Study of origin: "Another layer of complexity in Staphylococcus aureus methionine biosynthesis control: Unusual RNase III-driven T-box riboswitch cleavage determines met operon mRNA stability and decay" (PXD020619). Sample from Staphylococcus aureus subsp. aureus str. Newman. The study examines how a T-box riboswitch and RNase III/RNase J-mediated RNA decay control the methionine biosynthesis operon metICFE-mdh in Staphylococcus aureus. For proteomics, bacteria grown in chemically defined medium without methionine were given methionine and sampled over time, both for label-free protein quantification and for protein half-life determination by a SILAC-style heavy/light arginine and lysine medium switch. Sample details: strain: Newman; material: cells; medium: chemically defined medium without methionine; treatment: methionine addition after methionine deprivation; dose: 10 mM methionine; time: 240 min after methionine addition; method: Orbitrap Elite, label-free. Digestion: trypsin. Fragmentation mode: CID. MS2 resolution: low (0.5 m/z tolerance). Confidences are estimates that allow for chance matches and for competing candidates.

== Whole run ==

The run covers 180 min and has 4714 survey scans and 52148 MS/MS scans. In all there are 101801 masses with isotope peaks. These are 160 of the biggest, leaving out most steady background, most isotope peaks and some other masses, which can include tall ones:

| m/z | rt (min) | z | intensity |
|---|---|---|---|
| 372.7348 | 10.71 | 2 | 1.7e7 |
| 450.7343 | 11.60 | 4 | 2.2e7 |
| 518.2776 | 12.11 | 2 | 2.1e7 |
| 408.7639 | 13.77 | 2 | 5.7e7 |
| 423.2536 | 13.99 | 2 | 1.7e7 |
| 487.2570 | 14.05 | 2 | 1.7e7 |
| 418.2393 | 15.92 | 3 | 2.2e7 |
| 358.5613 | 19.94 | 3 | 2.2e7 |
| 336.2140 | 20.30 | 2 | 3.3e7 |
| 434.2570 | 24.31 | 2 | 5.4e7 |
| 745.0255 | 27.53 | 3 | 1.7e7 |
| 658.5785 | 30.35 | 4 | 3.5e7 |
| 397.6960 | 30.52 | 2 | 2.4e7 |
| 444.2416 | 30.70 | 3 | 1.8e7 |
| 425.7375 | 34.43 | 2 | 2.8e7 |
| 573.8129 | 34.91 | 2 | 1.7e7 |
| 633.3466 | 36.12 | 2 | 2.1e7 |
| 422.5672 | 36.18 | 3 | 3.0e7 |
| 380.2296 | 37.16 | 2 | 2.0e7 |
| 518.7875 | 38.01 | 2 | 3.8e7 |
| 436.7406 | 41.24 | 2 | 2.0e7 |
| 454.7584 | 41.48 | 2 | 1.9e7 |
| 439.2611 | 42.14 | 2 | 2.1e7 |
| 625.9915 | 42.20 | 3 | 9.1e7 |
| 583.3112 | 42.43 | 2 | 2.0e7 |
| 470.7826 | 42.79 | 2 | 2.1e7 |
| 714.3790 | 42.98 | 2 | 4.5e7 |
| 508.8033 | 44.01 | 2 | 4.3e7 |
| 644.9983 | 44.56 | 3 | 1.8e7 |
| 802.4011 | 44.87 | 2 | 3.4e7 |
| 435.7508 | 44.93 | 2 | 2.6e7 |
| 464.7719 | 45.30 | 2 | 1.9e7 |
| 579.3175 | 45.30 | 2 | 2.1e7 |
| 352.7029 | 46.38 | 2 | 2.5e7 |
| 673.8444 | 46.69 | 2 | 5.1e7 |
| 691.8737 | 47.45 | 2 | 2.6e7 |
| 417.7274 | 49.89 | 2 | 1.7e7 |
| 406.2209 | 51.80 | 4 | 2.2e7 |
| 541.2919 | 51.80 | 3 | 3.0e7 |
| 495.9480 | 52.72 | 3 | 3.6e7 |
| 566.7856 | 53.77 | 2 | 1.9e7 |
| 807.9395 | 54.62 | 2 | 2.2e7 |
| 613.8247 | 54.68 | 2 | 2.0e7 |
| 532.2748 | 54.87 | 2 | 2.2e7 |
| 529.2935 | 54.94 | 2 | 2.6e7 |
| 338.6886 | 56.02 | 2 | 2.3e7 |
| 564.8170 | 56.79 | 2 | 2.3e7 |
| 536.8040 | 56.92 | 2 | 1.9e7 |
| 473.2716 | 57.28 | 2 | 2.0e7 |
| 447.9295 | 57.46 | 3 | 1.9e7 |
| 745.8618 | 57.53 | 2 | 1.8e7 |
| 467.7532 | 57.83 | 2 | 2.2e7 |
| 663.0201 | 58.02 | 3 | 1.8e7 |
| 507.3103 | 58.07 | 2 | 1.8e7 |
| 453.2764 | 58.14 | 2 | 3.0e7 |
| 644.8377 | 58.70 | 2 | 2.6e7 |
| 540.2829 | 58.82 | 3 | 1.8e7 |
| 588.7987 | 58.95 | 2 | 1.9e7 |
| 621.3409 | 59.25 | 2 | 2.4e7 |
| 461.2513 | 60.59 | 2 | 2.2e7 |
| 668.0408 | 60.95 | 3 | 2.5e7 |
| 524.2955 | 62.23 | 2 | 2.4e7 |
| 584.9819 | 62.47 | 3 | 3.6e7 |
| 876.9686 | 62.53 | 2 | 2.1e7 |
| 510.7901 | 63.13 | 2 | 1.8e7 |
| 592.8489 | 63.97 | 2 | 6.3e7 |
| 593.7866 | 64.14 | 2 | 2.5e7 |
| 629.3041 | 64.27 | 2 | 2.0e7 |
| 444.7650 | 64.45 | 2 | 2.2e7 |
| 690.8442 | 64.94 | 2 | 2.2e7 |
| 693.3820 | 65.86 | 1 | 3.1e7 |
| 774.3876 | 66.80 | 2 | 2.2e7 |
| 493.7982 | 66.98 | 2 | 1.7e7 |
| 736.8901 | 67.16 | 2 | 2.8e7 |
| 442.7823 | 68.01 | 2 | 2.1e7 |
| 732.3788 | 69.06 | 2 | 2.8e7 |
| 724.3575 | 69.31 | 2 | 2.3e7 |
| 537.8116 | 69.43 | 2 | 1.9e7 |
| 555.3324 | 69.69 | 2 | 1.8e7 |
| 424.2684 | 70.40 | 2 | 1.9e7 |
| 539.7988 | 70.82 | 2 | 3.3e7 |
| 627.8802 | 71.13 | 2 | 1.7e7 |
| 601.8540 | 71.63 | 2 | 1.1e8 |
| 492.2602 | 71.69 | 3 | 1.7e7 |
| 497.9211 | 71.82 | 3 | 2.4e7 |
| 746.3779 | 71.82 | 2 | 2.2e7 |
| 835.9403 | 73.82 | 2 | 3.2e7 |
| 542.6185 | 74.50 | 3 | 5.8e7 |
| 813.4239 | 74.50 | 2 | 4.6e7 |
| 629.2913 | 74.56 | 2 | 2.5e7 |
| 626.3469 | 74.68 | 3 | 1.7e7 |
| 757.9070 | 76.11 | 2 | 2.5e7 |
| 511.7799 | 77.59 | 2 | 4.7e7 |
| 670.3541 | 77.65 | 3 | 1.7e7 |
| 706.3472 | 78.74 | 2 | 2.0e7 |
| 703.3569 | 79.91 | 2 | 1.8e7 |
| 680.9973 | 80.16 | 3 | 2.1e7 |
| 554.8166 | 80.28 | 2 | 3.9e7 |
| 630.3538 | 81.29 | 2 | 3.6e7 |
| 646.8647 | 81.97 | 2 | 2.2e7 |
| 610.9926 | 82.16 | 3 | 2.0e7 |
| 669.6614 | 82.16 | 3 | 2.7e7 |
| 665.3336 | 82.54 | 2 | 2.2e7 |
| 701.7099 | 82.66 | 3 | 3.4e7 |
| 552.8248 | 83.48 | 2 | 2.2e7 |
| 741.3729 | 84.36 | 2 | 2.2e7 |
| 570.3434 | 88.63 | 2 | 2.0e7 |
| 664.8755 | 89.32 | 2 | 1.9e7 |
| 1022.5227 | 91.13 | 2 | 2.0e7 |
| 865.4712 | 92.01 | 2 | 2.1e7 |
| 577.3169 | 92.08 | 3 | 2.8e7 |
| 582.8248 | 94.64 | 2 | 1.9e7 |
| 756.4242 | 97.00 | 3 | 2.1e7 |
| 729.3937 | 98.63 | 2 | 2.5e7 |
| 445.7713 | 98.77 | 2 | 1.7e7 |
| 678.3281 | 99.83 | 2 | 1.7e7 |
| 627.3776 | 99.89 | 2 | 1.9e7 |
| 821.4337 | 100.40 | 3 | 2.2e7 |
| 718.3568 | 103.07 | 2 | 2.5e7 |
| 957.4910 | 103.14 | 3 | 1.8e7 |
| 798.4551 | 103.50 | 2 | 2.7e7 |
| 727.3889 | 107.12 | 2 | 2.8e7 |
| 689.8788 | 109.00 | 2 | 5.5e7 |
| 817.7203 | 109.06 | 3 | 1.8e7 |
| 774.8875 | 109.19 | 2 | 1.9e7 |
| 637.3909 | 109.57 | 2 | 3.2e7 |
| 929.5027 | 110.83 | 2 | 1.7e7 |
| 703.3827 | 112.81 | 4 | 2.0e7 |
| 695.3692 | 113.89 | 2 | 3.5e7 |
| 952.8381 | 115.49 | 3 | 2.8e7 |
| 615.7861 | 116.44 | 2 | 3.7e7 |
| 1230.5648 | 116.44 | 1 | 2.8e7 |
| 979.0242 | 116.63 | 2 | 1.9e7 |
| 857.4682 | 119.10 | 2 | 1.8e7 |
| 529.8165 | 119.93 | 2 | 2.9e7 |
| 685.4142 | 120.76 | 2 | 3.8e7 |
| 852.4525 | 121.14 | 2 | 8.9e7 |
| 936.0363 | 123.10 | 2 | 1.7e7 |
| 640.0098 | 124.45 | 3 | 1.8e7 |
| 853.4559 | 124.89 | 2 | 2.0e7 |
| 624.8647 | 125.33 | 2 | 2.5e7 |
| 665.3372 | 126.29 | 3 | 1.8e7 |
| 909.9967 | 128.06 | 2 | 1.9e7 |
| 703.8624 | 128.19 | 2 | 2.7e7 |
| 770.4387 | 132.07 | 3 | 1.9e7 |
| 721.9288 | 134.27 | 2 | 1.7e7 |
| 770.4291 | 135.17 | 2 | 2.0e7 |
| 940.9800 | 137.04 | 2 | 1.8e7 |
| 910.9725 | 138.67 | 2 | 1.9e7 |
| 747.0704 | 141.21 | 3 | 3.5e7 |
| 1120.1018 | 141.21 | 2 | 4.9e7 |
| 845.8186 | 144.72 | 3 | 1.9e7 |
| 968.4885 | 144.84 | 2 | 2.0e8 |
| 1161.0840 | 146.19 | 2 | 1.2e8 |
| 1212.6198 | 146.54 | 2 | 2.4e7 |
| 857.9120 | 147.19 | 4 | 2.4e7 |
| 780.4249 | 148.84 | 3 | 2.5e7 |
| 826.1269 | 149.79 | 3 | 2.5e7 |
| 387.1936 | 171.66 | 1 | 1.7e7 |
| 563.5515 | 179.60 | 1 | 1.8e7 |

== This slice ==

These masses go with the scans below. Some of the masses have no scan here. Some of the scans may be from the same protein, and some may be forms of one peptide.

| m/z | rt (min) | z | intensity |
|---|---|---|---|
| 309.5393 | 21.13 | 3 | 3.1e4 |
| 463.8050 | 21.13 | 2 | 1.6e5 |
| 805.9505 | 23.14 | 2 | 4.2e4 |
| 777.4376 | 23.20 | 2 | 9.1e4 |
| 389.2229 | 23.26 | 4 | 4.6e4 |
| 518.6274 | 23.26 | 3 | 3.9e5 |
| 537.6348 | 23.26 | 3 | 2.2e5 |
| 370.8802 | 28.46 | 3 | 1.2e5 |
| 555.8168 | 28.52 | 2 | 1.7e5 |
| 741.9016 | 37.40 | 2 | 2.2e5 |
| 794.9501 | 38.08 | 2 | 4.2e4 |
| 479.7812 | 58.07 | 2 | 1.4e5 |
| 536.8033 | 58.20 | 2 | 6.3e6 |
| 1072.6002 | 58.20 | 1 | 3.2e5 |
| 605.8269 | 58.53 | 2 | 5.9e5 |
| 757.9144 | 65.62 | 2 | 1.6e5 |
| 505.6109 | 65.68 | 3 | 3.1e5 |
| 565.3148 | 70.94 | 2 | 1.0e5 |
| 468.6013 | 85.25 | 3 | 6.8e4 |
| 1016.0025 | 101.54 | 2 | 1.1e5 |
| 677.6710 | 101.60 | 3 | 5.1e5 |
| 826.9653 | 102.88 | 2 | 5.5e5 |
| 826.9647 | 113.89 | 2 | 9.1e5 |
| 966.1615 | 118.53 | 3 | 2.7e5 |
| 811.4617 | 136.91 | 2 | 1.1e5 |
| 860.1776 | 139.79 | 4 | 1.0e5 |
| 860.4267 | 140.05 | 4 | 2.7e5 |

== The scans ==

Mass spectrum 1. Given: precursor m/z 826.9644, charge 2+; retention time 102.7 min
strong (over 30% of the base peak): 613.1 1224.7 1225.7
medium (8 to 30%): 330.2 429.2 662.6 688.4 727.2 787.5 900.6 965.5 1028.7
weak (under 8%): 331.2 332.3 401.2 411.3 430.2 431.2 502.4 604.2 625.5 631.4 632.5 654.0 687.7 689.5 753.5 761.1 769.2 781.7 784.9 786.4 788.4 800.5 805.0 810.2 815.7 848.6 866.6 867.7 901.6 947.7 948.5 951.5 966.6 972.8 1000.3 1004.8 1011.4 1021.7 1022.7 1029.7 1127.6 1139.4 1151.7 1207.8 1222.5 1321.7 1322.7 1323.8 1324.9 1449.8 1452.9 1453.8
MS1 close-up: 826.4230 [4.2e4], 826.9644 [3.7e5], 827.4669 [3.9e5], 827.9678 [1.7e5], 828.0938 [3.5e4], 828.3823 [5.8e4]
Peak identities: nothing assigned
Matches: unknown

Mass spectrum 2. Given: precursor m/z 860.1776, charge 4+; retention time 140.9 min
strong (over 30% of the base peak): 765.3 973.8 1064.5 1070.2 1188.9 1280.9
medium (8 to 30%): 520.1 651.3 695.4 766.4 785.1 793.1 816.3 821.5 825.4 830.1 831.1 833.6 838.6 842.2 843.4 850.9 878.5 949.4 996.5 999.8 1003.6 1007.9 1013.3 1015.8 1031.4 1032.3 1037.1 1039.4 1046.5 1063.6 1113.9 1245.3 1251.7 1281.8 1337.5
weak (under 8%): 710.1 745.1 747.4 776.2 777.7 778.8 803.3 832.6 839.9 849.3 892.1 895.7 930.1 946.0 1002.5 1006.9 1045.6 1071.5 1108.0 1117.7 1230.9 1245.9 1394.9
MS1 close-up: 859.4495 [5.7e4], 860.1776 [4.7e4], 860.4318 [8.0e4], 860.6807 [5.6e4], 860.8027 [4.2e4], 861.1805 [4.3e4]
Peak identities: 520.1 -> y4, 651.3 -> y5, 765.3 -> y6, 878.5 -> y7, 949.4 -> y8, 838.6 -> y14++, 1015.8 -> y17++, 1013.3 -> y25+++, 1037.1 -> y26+++, 1070.2 -> y27+++, 1113.9 -> y28+++, 825.4 -> b14++, 1188.9 -> b20++, 1245.3 -> b21++, 1280.9 -> b22++, 1337.5 -> b23++, 973.8 -> b25+++, 747.4 -> y6-H2O, 766.4 -> y6 isotope
Matches:
1. VMVADYQFDPLKNQITHIDFLAINMSEER - confident

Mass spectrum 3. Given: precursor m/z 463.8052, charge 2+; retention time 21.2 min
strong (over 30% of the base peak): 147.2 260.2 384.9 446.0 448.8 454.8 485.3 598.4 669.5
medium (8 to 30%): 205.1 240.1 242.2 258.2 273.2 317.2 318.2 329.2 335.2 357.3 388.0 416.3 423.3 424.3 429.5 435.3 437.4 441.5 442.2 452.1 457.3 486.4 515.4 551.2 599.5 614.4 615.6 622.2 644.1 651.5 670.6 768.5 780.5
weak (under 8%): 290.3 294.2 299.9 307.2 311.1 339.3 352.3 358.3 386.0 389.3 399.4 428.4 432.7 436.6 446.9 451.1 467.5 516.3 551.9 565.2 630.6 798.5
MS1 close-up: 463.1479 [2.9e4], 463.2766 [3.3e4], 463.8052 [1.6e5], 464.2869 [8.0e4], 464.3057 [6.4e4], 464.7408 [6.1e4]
Peak identities: 147.2 -> y1, 260.2 -> y2, 357.3 -> y3, 485.3 -> y4, 598.4 -> y5, 299.9 -> y5++, 669.5 -> y6, 335.2 -> y6++, 768.5 -> y7, 384.9 -> y7++, 435.3 -> y8++, 258.2 -> b3, 329.2 -> b4, 442.2 -> b5, 780.5 -> b8, 242.2 -> y2-H2O, 339.3 -> y3-H2O, 240.1 -> b3-H2O, 311.1 -> b4-H2O, 424.3 -> b5-H2O, 454.8 -> parent-H2O++, 358.3 -> y3 isotope, 486.4 -> y4 isotope, 599.5 -> y5 isotope, 670.6 -> y6 isotope
Matches:
1. GTVAIKPLK - confident

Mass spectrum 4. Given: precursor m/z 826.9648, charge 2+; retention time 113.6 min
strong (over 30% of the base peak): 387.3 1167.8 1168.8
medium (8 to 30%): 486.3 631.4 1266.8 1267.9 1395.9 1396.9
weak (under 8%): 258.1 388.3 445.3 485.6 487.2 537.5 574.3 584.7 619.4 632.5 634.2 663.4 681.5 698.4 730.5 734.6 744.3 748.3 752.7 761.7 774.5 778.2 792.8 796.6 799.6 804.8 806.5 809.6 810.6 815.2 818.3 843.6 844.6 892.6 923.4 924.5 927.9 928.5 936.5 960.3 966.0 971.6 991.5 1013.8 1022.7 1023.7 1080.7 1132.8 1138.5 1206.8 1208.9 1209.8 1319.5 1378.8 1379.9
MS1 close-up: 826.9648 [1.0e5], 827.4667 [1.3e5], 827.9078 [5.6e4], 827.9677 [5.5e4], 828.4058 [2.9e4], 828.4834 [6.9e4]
Peak identities: 445.3 -> y5, 574.3 -> y6, 631.4 -> y7, 730.5 -> y8, 843.6 -> y9, 971.6 -> y10, 1167.8 -> y12, 1266.8 -> y13, 1395.9 -> y14, 387.3 -> b3, 486.3 -> b4, 923.4 -> b8, 1022.7 -> b9, 1208.9 -> b11, 388.3 -> b3 isotope, 487.2 -> b4 isotope, 632.5 -> y7 isotope, 1023.7 -> b9 isotope, 1168.8 -> y12 isotope, 1267.9 -> y13 isotope, 1396.9 -> y14 isotope
Matches:
1. (cam)-TVEVPVQLVGEAVGAK - fairly confident

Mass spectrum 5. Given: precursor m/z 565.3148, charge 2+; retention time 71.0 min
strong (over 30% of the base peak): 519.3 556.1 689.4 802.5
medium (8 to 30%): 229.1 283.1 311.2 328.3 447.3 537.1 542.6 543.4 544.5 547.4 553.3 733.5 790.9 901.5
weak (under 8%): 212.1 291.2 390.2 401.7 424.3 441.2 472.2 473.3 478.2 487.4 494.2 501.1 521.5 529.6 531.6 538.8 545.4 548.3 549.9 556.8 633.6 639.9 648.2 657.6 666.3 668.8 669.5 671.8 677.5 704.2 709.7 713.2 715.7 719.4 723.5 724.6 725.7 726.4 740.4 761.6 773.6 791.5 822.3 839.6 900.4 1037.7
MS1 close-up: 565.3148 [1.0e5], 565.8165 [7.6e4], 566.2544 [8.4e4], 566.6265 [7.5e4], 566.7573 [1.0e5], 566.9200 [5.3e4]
Peak identities: 291.2 -> y3, 390.2 -> y4, 447.3 -> y5, 689.4 -> y7, 802.5 -> y8, 401.7 -> y8++, 901.5 -> y9, 229.1 -> b2, 328.3 -> b3, 441.2 -> b4, 740.4 -> b7, 839.6 -> b8, 212.1 -> b2-NH3, 311.2 -> b3-NH3, 424.3 -> b4-NH3, 553.3 -> b5-NH3, 666.3 -> b6-NH3, 556.1 -> parent-H2O++
Matches:
1. (cam)-NGVIELGVGSK - tentative

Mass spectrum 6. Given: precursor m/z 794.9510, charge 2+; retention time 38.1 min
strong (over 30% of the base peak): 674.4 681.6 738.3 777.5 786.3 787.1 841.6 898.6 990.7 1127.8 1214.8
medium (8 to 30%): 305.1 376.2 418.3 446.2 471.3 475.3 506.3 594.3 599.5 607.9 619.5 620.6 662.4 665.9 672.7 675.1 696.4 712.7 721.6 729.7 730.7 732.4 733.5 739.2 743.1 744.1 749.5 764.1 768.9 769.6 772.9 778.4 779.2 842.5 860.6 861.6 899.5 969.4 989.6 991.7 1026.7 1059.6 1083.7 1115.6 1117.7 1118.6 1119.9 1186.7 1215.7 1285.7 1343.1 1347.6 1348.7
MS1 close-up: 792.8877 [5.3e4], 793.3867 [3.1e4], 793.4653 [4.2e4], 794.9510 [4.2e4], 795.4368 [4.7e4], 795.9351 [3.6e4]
Peak identities: 506.3 -> y4, 619.5 -> y5, 732.4 -> y6, 860.6 -> y7, 989.6 -> y8, 1117.7 -> y9, 738.3 -> y12++, 471.3 -> b4, 599.5 -> b5, 969.4 -> b8, 786.3 -> parent-NH3++
Matches:
1. IKNDKEQLITVMR with an M+1 precursor - tentative
2. IKN(deam)DKEQLITVMR - doubtful
3. IKNDKEQ(deam)LITVMR - doubtful
The 1 Da shift has two readings: isotope or deamidation.

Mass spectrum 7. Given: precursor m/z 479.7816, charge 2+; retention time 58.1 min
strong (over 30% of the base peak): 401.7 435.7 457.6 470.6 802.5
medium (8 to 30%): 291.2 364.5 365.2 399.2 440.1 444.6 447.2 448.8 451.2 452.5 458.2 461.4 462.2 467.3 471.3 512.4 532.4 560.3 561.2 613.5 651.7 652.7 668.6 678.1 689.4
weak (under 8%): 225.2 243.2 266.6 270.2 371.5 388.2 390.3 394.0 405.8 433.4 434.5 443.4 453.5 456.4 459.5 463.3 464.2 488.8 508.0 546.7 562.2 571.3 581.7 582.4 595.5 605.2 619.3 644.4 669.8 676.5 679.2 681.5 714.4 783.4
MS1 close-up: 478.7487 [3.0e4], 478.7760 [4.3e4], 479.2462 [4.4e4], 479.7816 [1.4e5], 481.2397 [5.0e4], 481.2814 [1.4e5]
Peak identities: 291.2 -> y3, 390.3 -> y4, 447.2 -> y5, 560.3 -> y6, 689.4 -> y7, 802.5 -> y8, 401.7 -> y8++, 451.2 -> y9++, 270.2 -> b3, 399.2 -> b4, 512.4 -> b5, 470.6 -> parent-H2O++, 561.2 -> y6 isotope
Matches:
1. GVIELGVGSK - confident

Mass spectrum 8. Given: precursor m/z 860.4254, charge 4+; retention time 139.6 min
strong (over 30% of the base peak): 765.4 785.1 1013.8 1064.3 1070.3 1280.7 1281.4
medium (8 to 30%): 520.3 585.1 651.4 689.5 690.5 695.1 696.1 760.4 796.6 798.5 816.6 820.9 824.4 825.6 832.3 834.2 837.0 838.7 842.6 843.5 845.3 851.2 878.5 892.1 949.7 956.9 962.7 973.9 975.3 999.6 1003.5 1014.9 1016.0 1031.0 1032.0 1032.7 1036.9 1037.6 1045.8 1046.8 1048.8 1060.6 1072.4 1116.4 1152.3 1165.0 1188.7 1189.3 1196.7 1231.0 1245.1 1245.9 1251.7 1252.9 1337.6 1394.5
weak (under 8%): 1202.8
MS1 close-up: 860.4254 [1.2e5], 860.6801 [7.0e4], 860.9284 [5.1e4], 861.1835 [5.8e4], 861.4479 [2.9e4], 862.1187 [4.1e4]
Relative to scan 2, the neutral mass is about 0.99 Da heavier. Shared peaks include that scan's y4, y5, y6, y7, y8, y14++, y17++ and y26+++.
Peak identities: 520.3 -> y4, 651.4 -> y5, 765.4 -> y6, 878.5 -> y7, 949.7 -> y8, 838.7 -> y14++, 1016.0 -> y17++, 1013.8 -> y25+++, 1037.6 -> y26+++, 1280.7 -> b11, 1189.3 -> b20++, 1245.9 -> b21++, 1281.4 -> b22++, 1070.3 -> y27+++ or b9
Matches:
1. VMVADYQ(deam)FDPLKNQITHIDFLAINMSEER - leaning
2. VMVADYQFDPLKNQITHIDFLAINMSEER with an M+1 precursor - doubtful
The 1 Da shift has two readings: isotope or deamidation.

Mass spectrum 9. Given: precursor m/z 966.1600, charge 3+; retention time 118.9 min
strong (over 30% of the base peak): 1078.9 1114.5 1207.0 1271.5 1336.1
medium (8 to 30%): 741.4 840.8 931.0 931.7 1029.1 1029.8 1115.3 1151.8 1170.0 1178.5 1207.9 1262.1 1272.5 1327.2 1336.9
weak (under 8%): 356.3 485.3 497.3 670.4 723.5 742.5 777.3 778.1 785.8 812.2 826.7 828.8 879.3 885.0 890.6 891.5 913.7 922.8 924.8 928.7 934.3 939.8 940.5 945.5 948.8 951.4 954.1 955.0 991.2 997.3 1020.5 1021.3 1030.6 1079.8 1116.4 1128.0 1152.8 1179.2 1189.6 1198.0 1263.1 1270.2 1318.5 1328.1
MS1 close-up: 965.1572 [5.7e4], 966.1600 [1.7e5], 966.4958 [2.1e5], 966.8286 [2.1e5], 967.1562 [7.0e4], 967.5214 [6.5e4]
Peak identities: nothing assigned
Matches: no reliable match

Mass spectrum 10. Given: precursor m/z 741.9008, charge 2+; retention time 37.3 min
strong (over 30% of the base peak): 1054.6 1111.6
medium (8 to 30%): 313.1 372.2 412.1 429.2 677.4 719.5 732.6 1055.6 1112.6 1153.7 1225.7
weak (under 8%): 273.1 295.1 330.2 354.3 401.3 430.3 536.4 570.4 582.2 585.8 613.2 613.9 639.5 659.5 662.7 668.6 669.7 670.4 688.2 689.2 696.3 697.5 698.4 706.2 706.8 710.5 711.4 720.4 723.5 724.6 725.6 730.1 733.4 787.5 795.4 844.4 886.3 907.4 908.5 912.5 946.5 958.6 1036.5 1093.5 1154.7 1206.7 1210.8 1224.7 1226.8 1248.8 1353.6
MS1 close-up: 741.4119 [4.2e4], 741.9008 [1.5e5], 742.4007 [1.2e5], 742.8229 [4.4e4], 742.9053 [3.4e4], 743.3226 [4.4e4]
Peak identities: 688.2 -> y6, 787.5 -> y7, 1054.6 -> y10, 1153.7 -> y11, 330.2 -> b3, 429.2 -> b4, 696.3 -> b7, 795.4 -> b8, 958.6 -> b9, 1036.5 -> y10-H2O, 313.1 -> b3-NH3, 412.1 -> b4-NH3, 401.3 -> a4, 732.6 -> parent-H2O++, 430.3 -> b4 isotope, 1055.6 -> y10 isotope, 1154.7 -> y11 isotope
Matches:
1. (cam)-SGKVPAVVYGYGTK - tentative
2. SGK(cam)VPAVVYGYGTK - doubtful
Same sequence; the site is what is uncertain.

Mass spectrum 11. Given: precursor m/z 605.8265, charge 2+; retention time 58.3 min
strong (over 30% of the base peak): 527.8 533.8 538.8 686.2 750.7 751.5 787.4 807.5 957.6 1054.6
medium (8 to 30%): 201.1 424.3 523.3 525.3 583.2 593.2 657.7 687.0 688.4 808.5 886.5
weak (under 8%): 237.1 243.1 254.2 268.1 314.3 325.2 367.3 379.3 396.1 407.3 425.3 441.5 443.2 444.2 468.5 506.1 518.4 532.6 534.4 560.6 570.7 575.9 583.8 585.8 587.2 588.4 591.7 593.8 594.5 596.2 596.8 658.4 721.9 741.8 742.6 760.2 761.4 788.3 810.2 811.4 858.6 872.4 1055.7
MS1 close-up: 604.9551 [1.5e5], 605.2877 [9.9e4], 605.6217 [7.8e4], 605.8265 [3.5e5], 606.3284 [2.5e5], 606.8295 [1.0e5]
Peak identities: 525.3 -> y5, 688.4 -> y6, 787.4 -> y7, 886.5 -> y8, 957.6 -> y9, 1054.6 -> y10, 527.8 -> y10++, 254.2 -> b2, 325.2 -> b3, 424.3 -> b4, 523.3 -> b5, 237.1 -> b2-NH3, 658.4 -> a6, 596.8 -> parent-H2O++, 425.3 -> b4 isotope, 788.3 -> y7 isotope, 1055.7 -> y10 isotope
Matches:
1. (cam)-VPAVVYGYGTK - tentative

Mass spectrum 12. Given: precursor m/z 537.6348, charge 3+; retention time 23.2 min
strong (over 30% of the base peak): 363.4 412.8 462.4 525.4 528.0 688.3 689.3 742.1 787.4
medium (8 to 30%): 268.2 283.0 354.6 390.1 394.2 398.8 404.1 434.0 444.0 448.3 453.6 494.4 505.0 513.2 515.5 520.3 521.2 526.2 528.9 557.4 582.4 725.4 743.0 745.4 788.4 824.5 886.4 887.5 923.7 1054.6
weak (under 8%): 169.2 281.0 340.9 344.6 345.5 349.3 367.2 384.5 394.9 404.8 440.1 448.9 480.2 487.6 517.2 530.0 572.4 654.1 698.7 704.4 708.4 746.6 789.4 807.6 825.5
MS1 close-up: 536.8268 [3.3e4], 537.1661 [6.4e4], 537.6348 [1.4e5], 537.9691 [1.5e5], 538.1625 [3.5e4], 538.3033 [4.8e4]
Peak identities: 525.4 -> y5, 688.3 -> y6, 344.6 -> y6++, 787.4 -> y7, 394.2 -> y7++, 886.4 -> y8, 444.0 -> y8++, 1054.6 -> y10, 528.0 -> y10++, 698.7 -> y13++, 742.1 -> y14++, 557.4 -> b5, 725.4 -> b7, 363.4 -> b7++, 824.5 -> b8, 412.8 -> b8++, 923.7 -> b9, 462.4 -> b9++, 572.4 -> b11++, 654.1 -> b12++, 708.4 -> b7-NH3, 807.6 -> b8-NH3, 526.2 -> y5 isotope, 689.3 -> y6 isotope, 788.4 -> y7 isotope, 825.5 -> b8 isotope, 887.5 -> y8 isotope
Matches:
1. KSGK(cam)VPAVVYGYGTK - leaning

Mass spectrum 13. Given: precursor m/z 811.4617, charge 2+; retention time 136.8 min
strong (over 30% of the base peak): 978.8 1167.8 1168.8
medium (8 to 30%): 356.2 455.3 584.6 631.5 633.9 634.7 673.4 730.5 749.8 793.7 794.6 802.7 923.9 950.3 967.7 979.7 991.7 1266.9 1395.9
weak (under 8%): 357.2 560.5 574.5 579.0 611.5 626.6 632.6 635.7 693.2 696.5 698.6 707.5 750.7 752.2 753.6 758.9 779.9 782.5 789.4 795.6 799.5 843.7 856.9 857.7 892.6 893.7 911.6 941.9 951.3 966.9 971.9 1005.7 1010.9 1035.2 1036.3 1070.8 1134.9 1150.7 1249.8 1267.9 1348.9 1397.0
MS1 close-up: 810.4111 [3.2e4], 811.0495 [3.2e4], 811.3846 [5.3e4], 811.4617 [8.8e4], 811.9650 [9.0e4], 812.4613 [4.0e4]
Against scan 4, the neutral mass is about 31.01 Da lighter. Shared peaks include that scan's y6, y7, y8, y9, y12, y13 and y14. Shifted by that mass: that scan's b3 to 356.2, b4 to 455.3, b8 to 892.6, b9 to 991.7.
Peak identities: 574.5 -> y6, 631.5 -> y7, 730.5 -> y8, 843.7 -> y9, 1070.8 -> y11, 1167.8 -> y12, 584.6 -> y12++, 1266.9 -> y13, 633.9 -> y13++, 1395.9 -> y14, 698.6 -> y14++, 356.2 -> b3, 455.3 -> b4, 892.6 -> b8, 991.7 -> b9, 1150.7 -> y12-NH3, 1249.8 -> y13-NH3, 802.7 -> parent-H2O++, 632.6 -> y7 isotope, 1168.8 -> y12 isotope, 1267.9 -> y13 isotope, 1397.0 -> y14 isotope
Matches:
1. (+26)-TVEVPVQLVGEAVGAK - fairly confident

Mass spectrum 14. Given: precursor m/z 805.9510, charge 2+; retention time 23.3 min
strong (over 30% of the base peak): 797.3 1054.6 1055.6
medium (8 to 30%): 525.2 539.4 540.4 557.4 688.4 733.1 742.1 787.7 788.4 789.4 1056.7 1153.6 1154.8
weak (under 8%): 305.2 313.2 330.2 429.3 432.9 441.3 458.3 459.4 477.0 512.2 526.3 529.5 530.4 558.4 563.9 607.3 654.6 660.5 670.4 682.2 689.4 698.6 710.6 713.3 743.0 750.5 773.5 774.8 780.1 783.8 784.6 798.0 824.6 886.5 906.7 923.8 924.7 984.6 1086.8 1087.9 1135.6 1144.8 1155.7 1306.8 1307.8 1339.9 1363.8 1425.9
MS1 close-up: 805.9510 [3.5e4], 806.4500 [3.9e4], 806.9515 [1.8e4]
Peak identities: 305.2 -> y3, 525.2 -> y5, 688.4 -> y6, 787.7 -> y7, 886.5 -> y8, 1054.6 -> y10, 1153.6 -> y11, 1425.9 -> y14, 330.2 -> b3, 458.3 -> b4, 557.4 -> b5, 824.6 -> b8, 923.8 -> b9, 1086.8 -> b10, 1306.8 -> b12, 1363.8 -> b13, 733.1 -> b14++, 670.4 -> y6-H2O, 1135.6 -> y11-H2O, 313.2 -> b3-NH3, 441.3 -> b4-NH3, 539.4 -> b5-H2O, 906.7 -> b9-NH3, 529.5 -> a5, 797.3 -> parent-H2O++, 459.4 -> b4 isotope, 526.3 -> y5 isotope, 558.4 -> b5 isotope, 924.7 -> b9 isotope, 1055.6 -> y10 isotope, 1087.9 -> b10 isotope, 1307.8 -> b12 isotope
Matches:
1. (cam)-KSGKVPAVVYGYGTK - doubtful
2. K(cam)SGKVPAVVYGYGTK - doubtful
3. KSGK(cam)VPAVVYGYGTK - doubtful
Same sequence; the site is what is uncertain.

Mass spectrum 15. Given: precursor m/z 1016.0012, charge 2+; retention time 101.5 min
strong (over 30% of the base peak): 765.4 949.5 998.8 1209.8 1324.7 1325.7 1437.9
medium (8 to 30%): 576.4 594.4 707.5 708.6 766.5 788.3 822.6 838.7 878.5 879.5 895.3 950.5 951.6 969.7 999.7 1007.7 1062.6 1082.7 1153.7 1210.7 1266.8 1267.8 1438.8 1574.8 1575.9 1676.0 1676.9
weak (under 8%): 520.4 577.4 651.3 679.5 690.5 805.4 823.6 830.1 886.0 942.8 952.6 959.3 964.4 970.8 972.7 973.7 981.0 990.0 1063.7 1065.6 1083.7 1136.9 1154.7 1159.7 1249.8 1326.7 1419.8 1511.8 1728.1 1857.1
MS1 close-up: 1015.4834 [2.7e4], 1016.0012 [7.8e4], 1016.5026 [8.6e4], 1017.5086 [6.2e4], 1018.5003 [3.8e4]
Compared with scan 2, this peptide measures about 1406.69 Da lighter. The peaks in common include scan 2's y4, y5, y6, y7, y8 and y14++.
Peak identities: 520.4 -> y4, 651.3 -> y5, 765.4 -> y6, 878.5 -> y7, 949.5 -> y8, 1062.6 -> y9, 1209.8 -> y10, 1324.7 -> y11, 1437.9 -> y12, 1574.8 -> y13, 788.3 -> y13++, 1676.0 -> y14, 838.7 -> y14++, 895.3 -> y15++, 959.3 -> y16++, 594.4 -> b5, 707.5 -> b6, 822.6 -> b7, 969.7 -> b8, 1082.7 -> b9, 1153.7 -> b10, 1266.8 -> b11, 1511.8 -> b13, 1728.1 -> b15, 1857.1 -> b16, 1419.8 -> y12-H2O, 576.4 -> b5-H2O, 690.5 -> b6-NH3, 805.4 -> b7-NH3, 1065.6 -> b9-NH3, 1249.8 -> b11-NH3, 679.5 -> a6, 708.6 -> b6 isotope, 766.5 -> y6 isotope, 823.6 -> b7 isotope, 879.5 -> y7 isotope, 950.5 -> y8 isotope, 970.8 -> b8 isotope, 1063.7 -> y9 isotope, 1083.7 -> b9 isotope, 1154.7 -> b10 isotope, 1210.7 -> y10 isotope, 1325.7 -> y11 isotope, 1438.8 -> y12 isotope, 1575.9 -> y13 isotope, 1676.9 -> y14 isotope
Matches:
1. NQITHIDFLAINMSEER - confident

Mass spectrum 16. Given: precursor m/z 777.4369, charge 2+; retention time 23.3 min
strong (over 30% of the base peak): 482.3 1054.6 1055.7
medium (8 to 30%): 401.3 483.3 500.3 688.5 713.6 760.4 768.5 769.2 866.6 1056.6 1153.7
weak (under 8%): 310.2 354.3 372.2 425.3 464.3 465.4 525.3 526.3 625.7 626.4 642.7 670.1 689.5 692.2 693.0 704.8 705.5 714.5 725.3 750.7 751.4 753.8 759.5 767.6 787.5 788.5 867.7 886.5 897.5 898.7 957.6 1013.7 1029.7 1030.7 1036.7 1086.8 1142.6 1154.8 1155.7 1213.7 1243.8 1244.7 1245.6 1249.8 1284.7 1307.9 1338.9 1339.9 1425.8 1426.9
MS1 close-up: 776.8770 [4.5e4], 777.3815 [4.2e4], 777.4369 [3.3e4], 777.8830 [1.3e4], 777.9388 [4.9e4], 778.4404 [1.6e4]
Peak identities: 525.3 -> y5, 688.5 -> y6, 787.5 -> y7, 886.5 -> y8, 957.6 -> y9, 1054.6 -> y10, 1153.7 -> y11, 1338.9 -> y13, 670.1 -> y13++, 1425.8 -> y14, 713.6 -> y14++, 401.3 -> b4, 500.3 -> b5, 767.6 -> b8, 866.6 -> b9, 1029.7 -> b10, 1086.8 -> b11, 1249.8 -> b12, 1036.7 -> y10-H2O, 482.3 -> b5-H2O, 768.5 -> parent-H2O++, 526.3 -> y5 isotope, 689.5 -> y6 isotope, 788.5 -> y7 isotope, 867.7 -> b9 isotope, 1055.7 -> y10 isotope, 1154.8 -> y11 isotope, 1339.9 -> y13 isotope, 1426.9 -> y14 isotope
Matches:
1. KSGKVPAVVYGYGTK - confident

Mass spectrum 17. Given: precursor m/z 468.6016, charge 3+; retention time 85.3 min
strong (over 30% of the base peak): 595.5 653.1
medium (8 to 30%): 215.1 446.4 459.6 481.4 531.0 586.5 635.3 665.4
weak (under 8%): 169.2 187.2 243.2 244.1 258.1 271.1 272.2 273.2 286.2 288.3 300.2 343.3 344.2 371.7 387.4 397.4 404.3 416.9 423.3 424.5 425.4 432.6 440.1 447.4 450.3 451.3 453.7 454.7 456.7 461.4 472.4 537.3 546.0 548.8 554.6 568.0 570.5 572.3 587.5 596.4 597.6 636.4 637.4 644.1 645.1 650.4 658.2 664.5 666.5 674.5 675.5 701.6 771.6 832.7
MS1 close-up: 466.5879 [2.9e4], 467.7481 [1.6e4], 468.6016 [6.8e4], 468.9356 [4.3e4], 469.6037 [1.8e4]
Peak identities: 481.4 -> y7++, 531.0 -> y8++, 595.5 -> y9++, 653.1 -> y10++, 215.1 -> b2, 344.2 -> b3, 586.5 -> y9-H2O++, 187.2 -> a2
Matches:
1. VDEVEFIK(cam)VIR - leaning

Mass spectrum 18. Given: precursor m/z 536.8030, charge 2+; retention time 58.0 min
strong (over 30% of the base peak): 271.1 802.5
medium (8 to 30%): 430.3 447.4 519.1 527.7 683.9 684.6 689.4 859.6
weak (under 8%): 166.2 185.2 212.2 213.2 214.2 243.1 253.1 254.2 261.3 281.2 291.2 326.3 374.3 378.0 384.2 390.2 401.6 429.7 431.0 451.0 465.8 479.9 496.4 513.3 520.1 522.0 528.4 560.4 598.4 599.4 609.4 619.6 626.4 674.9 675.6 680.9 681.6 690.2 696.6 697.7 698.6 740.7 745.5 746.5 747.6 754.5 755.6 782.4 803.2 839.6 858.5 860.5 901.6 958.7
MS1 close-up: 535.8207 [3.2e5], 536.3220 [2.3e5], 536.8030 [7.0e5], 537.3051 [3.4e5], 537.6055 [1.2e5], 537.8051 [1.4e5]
Against scan 7, this peptide measures about 114.04 Da heavier. Shared peaks include scan 7's y3, y4, y5, y6, y7 and y8. Moved by the same mass: scan 7's b3 to 384.2 (b4 here), b4 to 513.3 (b5 here), b5 to 626.4 (b6 here).
Peak identities: 291.2 -> y3, 390.2 -> y4, 447.4 -> y5, 560.4 -> y6, 689.4 -> y7, 802.5 -> y8, 901.6 -> y9, 479.9 -> y10++, 271.1 -> b3, 384.2 -> b4, 513.3 -> b5, 626.4 -> b6, 782.4 -> b8, 430.3 -> y5-NH3, 253.1 -> b3-H2O, 254.2 -> b3-NH3, 609.4 -> b6-NH3, 243.1 -> a3, 598.4 -> a6, 527.7 -> parent-H2O++, 690.2 -> y7 isotope
Matches:
1. NGVIELGVGSK - confident

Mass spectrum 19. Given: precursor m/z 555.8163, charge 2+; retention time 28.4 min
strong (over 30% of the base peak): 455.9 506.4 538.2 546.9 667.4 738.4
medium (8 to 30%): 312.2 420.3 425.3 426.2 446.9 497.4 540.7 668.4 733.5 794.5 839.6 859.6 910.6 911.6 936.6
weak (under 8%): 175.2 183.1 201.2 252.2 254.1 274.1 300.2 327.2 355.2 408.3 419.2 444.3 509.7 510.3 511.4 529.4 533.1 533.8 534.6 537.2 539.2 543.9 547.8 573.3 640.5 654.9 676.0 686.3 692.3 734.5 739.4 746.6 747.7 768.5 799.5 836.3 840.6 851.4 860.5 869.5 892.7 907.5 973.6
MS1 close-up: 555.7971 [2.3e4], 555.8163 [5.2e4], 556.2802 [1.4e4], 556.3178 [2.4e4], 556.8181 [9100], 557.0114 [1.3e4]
Peak identities: 175.2 -> y1, 312.2 -> y2, 425.3 -> y3, 538.2 -> y4, 667.4 -> y5, 738.4 -> y6, 839.6 -> y7, 420.3 -> y7++, 910.6 -> y8, 455.9 -> y8++, 506.4 -> y9++, 201.2 -> b2, 444.3 -> b5, 573.3 -> b6, 799.5 -> b8, 936.6 -> b9, 408.3 -> y3-NH3, 446.9 -> y8-H2O++, 497.4 -> y9-H2O++, 183.1 -> b2-H2O, 254.1 -> b3-H2O, 355.2 -> b4-H2O, 546.9 -> parent-H2O++, 426.2 -> y3 isotope, 539.2 -> y4 isotope, 739.4 -> y6 isotope, 840.6 -> y7 isotope, 911.6 -> y8 isotope
Matches:
1. VTATAEIIHR - confident

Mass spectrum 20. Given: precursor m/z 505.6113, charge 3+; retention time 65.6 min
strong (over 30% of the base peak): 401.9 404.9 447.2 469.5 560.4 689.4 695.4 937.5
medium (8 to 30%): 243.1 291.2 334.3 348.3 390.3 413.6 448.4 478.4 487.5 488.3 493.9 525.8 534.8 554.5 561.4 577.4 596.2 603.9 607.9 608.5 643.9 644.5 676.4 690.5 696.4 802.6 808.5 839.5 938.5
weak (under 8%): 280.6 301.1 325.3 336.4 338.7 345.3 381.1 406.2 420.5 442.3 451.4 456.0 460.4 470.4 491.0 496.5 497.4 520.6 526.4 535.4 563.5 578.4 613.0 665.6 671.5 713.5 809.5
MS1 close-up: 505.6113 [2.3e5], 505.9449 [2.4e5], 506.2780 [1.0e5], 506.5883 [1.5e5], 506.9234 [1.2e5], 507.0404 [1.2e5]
Compared with scan 18, this peptide measures about 442.22 Da heavier. Shared peaks include that scan's y3, y4, y5, y6, y7 and y8. Moved by the same mass: that scan's b3 to 713.5 (b7 here).
Peak identities: 291.2 -> y3, 390.3 -> y4, 447.2 -> y5, 560.4 -> y6, 689.4 -> y7, 345.3 -> y7++, 802.6 -> y8, 401.9 -> y8++, 451.4 -> y9++, 643.9 -> y13++, 713.5 -> b7, 478.4 -> b9++, 534.8 -> b10++, 563.5 -> b11++, 613.0 -> b12++, 695.4 -> b7-H2O, 348.3 -> b7-H2O++, 808.5 -> b8-H2O, 937.5 -> b9-H2O, 469.5 -> b9-H2O++, 554.5 -> b11-H2O++, 603.9 -> b12-H2O++, 404.9 -> b8-H2O++ or y12-H2O+++, 448.4 -> y5 isotope, 561.4 -> y6 isotope, 690.5 -> y7 isotope, 696.4 -> b7-H2O isotope, 809.5 -> b8-H2O isotope, 938.5 -> b9-H2O isotope
Matches:
1. EVGRN(deam)GVIELGVGSK - fairly confident

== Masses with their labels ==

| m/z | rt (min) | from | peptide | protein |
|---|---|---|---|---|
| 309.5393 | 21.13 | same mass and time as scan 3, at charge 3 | GTVAIKPLK | Thioesterase domain-containing protein (A0A0H3KBR5) |
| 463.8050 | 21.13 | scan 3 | GTVAIKPLK | Thioesterase domain-containing protein (A0A0H3KBR5) |
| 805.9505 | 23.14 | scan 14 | (cam)-KSGKVPAVVYGYGTK (only a guess) | rplY, if the peptide is right |
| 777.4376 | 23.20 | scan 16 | KSGKVPAVVYGYGTK | rplY |
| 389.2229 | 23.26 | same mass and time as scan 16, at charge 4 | KSGKVPAVVYGYGTK | rplY |
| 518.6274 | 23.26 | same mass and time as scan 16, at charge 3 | KSGKVPAVVYGYGTK | rplY |
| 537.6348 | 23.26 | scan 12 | KSGK(cam)VPAVVYGYGTK (uncertain) | rplY, if the peptide is right |
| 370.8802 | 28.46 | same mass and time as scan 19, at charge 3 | VTATAEIIHR | Thioesterase domain-containing protein (A0A0H3KBR5) |
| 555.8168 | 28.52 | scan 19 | VTATAEIIHR | Thioesterase domain-containing protein (A0A0H3KBR5) |
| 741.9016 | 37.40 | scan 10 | (cam)-SGKVPAVVYGYGTK (only a guess) | rplY, if the peptide is right |
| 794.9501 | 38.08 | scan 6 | IKNDKEQLITVMR with an M+1 precursor (uncertain) | Thioesterase domain-containing protein (A0A0H3KBR5) |
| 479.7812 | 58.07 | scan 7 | GVIELGVGSK | rplY |
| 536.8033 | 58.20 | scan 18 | NGVIELGVGSK | rplY |
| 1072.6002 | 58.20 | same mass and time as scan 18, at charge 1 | NGVIELGVGSK | rplY |
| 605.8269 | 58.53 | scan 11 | (cam)-VPAVVYGYGTK (uncertain) | rplY, if the peptide is right |
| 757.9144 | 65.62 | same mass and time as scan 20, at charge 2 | EVGRN(deam)GVIELGVGSK | rplY |
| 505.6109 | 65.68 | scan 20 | EVGRN(deam)GVIELGVGSK | rplY |
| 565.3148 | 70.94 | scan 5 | (cam)-NGVIELGVGSK (only a guess) | rplY, if the peptide is right |
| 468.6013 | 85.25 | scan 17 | VDEVEFIK(cam)VIR (uncertain) | rplY, if the peptide is right |
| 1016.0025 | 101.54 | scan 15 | NQITHIDFLAINMSEER | rplY |
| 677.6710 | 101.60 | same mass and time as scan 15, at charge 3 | NQITHIDFLAINMSEER | rplY |
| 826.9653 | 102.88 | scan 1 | unknown | - |
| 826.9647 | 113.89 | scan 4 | (cam)-TVEVPVQLVGEAVGAK | rplY |
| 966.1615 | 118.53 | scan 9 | unknown | - |
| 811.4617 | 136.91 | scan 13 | (+26)-TVEVPVQLVGEAVGAK | rplY |
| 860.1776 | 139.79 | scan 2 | VMVADYQFDPLKNQITHIDFLAINMSEER | rplY |
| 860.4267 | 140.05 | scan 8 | VMVADYQ(deam)FDPLKNQITHIDFLAINMSEER (uncertain) | rplY |

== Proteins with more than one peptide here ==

- Scans 2, 4, 7, 8, 13, 15, 16, 18 and 20: 7 peptides of Large ribosomal subunit protein bL25 (rplY, Q99WA2). These scans cover residues 23-37, 54-68 and 72-116 of its 217 residues. Scans 5, 10, 11, 12, 14 and 17 may belong here too.
- Scans 3, 6 and 19: 3 peptides of Thioesterase domain-containing protein (NWMN_0814, A0A0H3KBR5). These scans cover residues 83-92 and 103-124 of its 124 residues.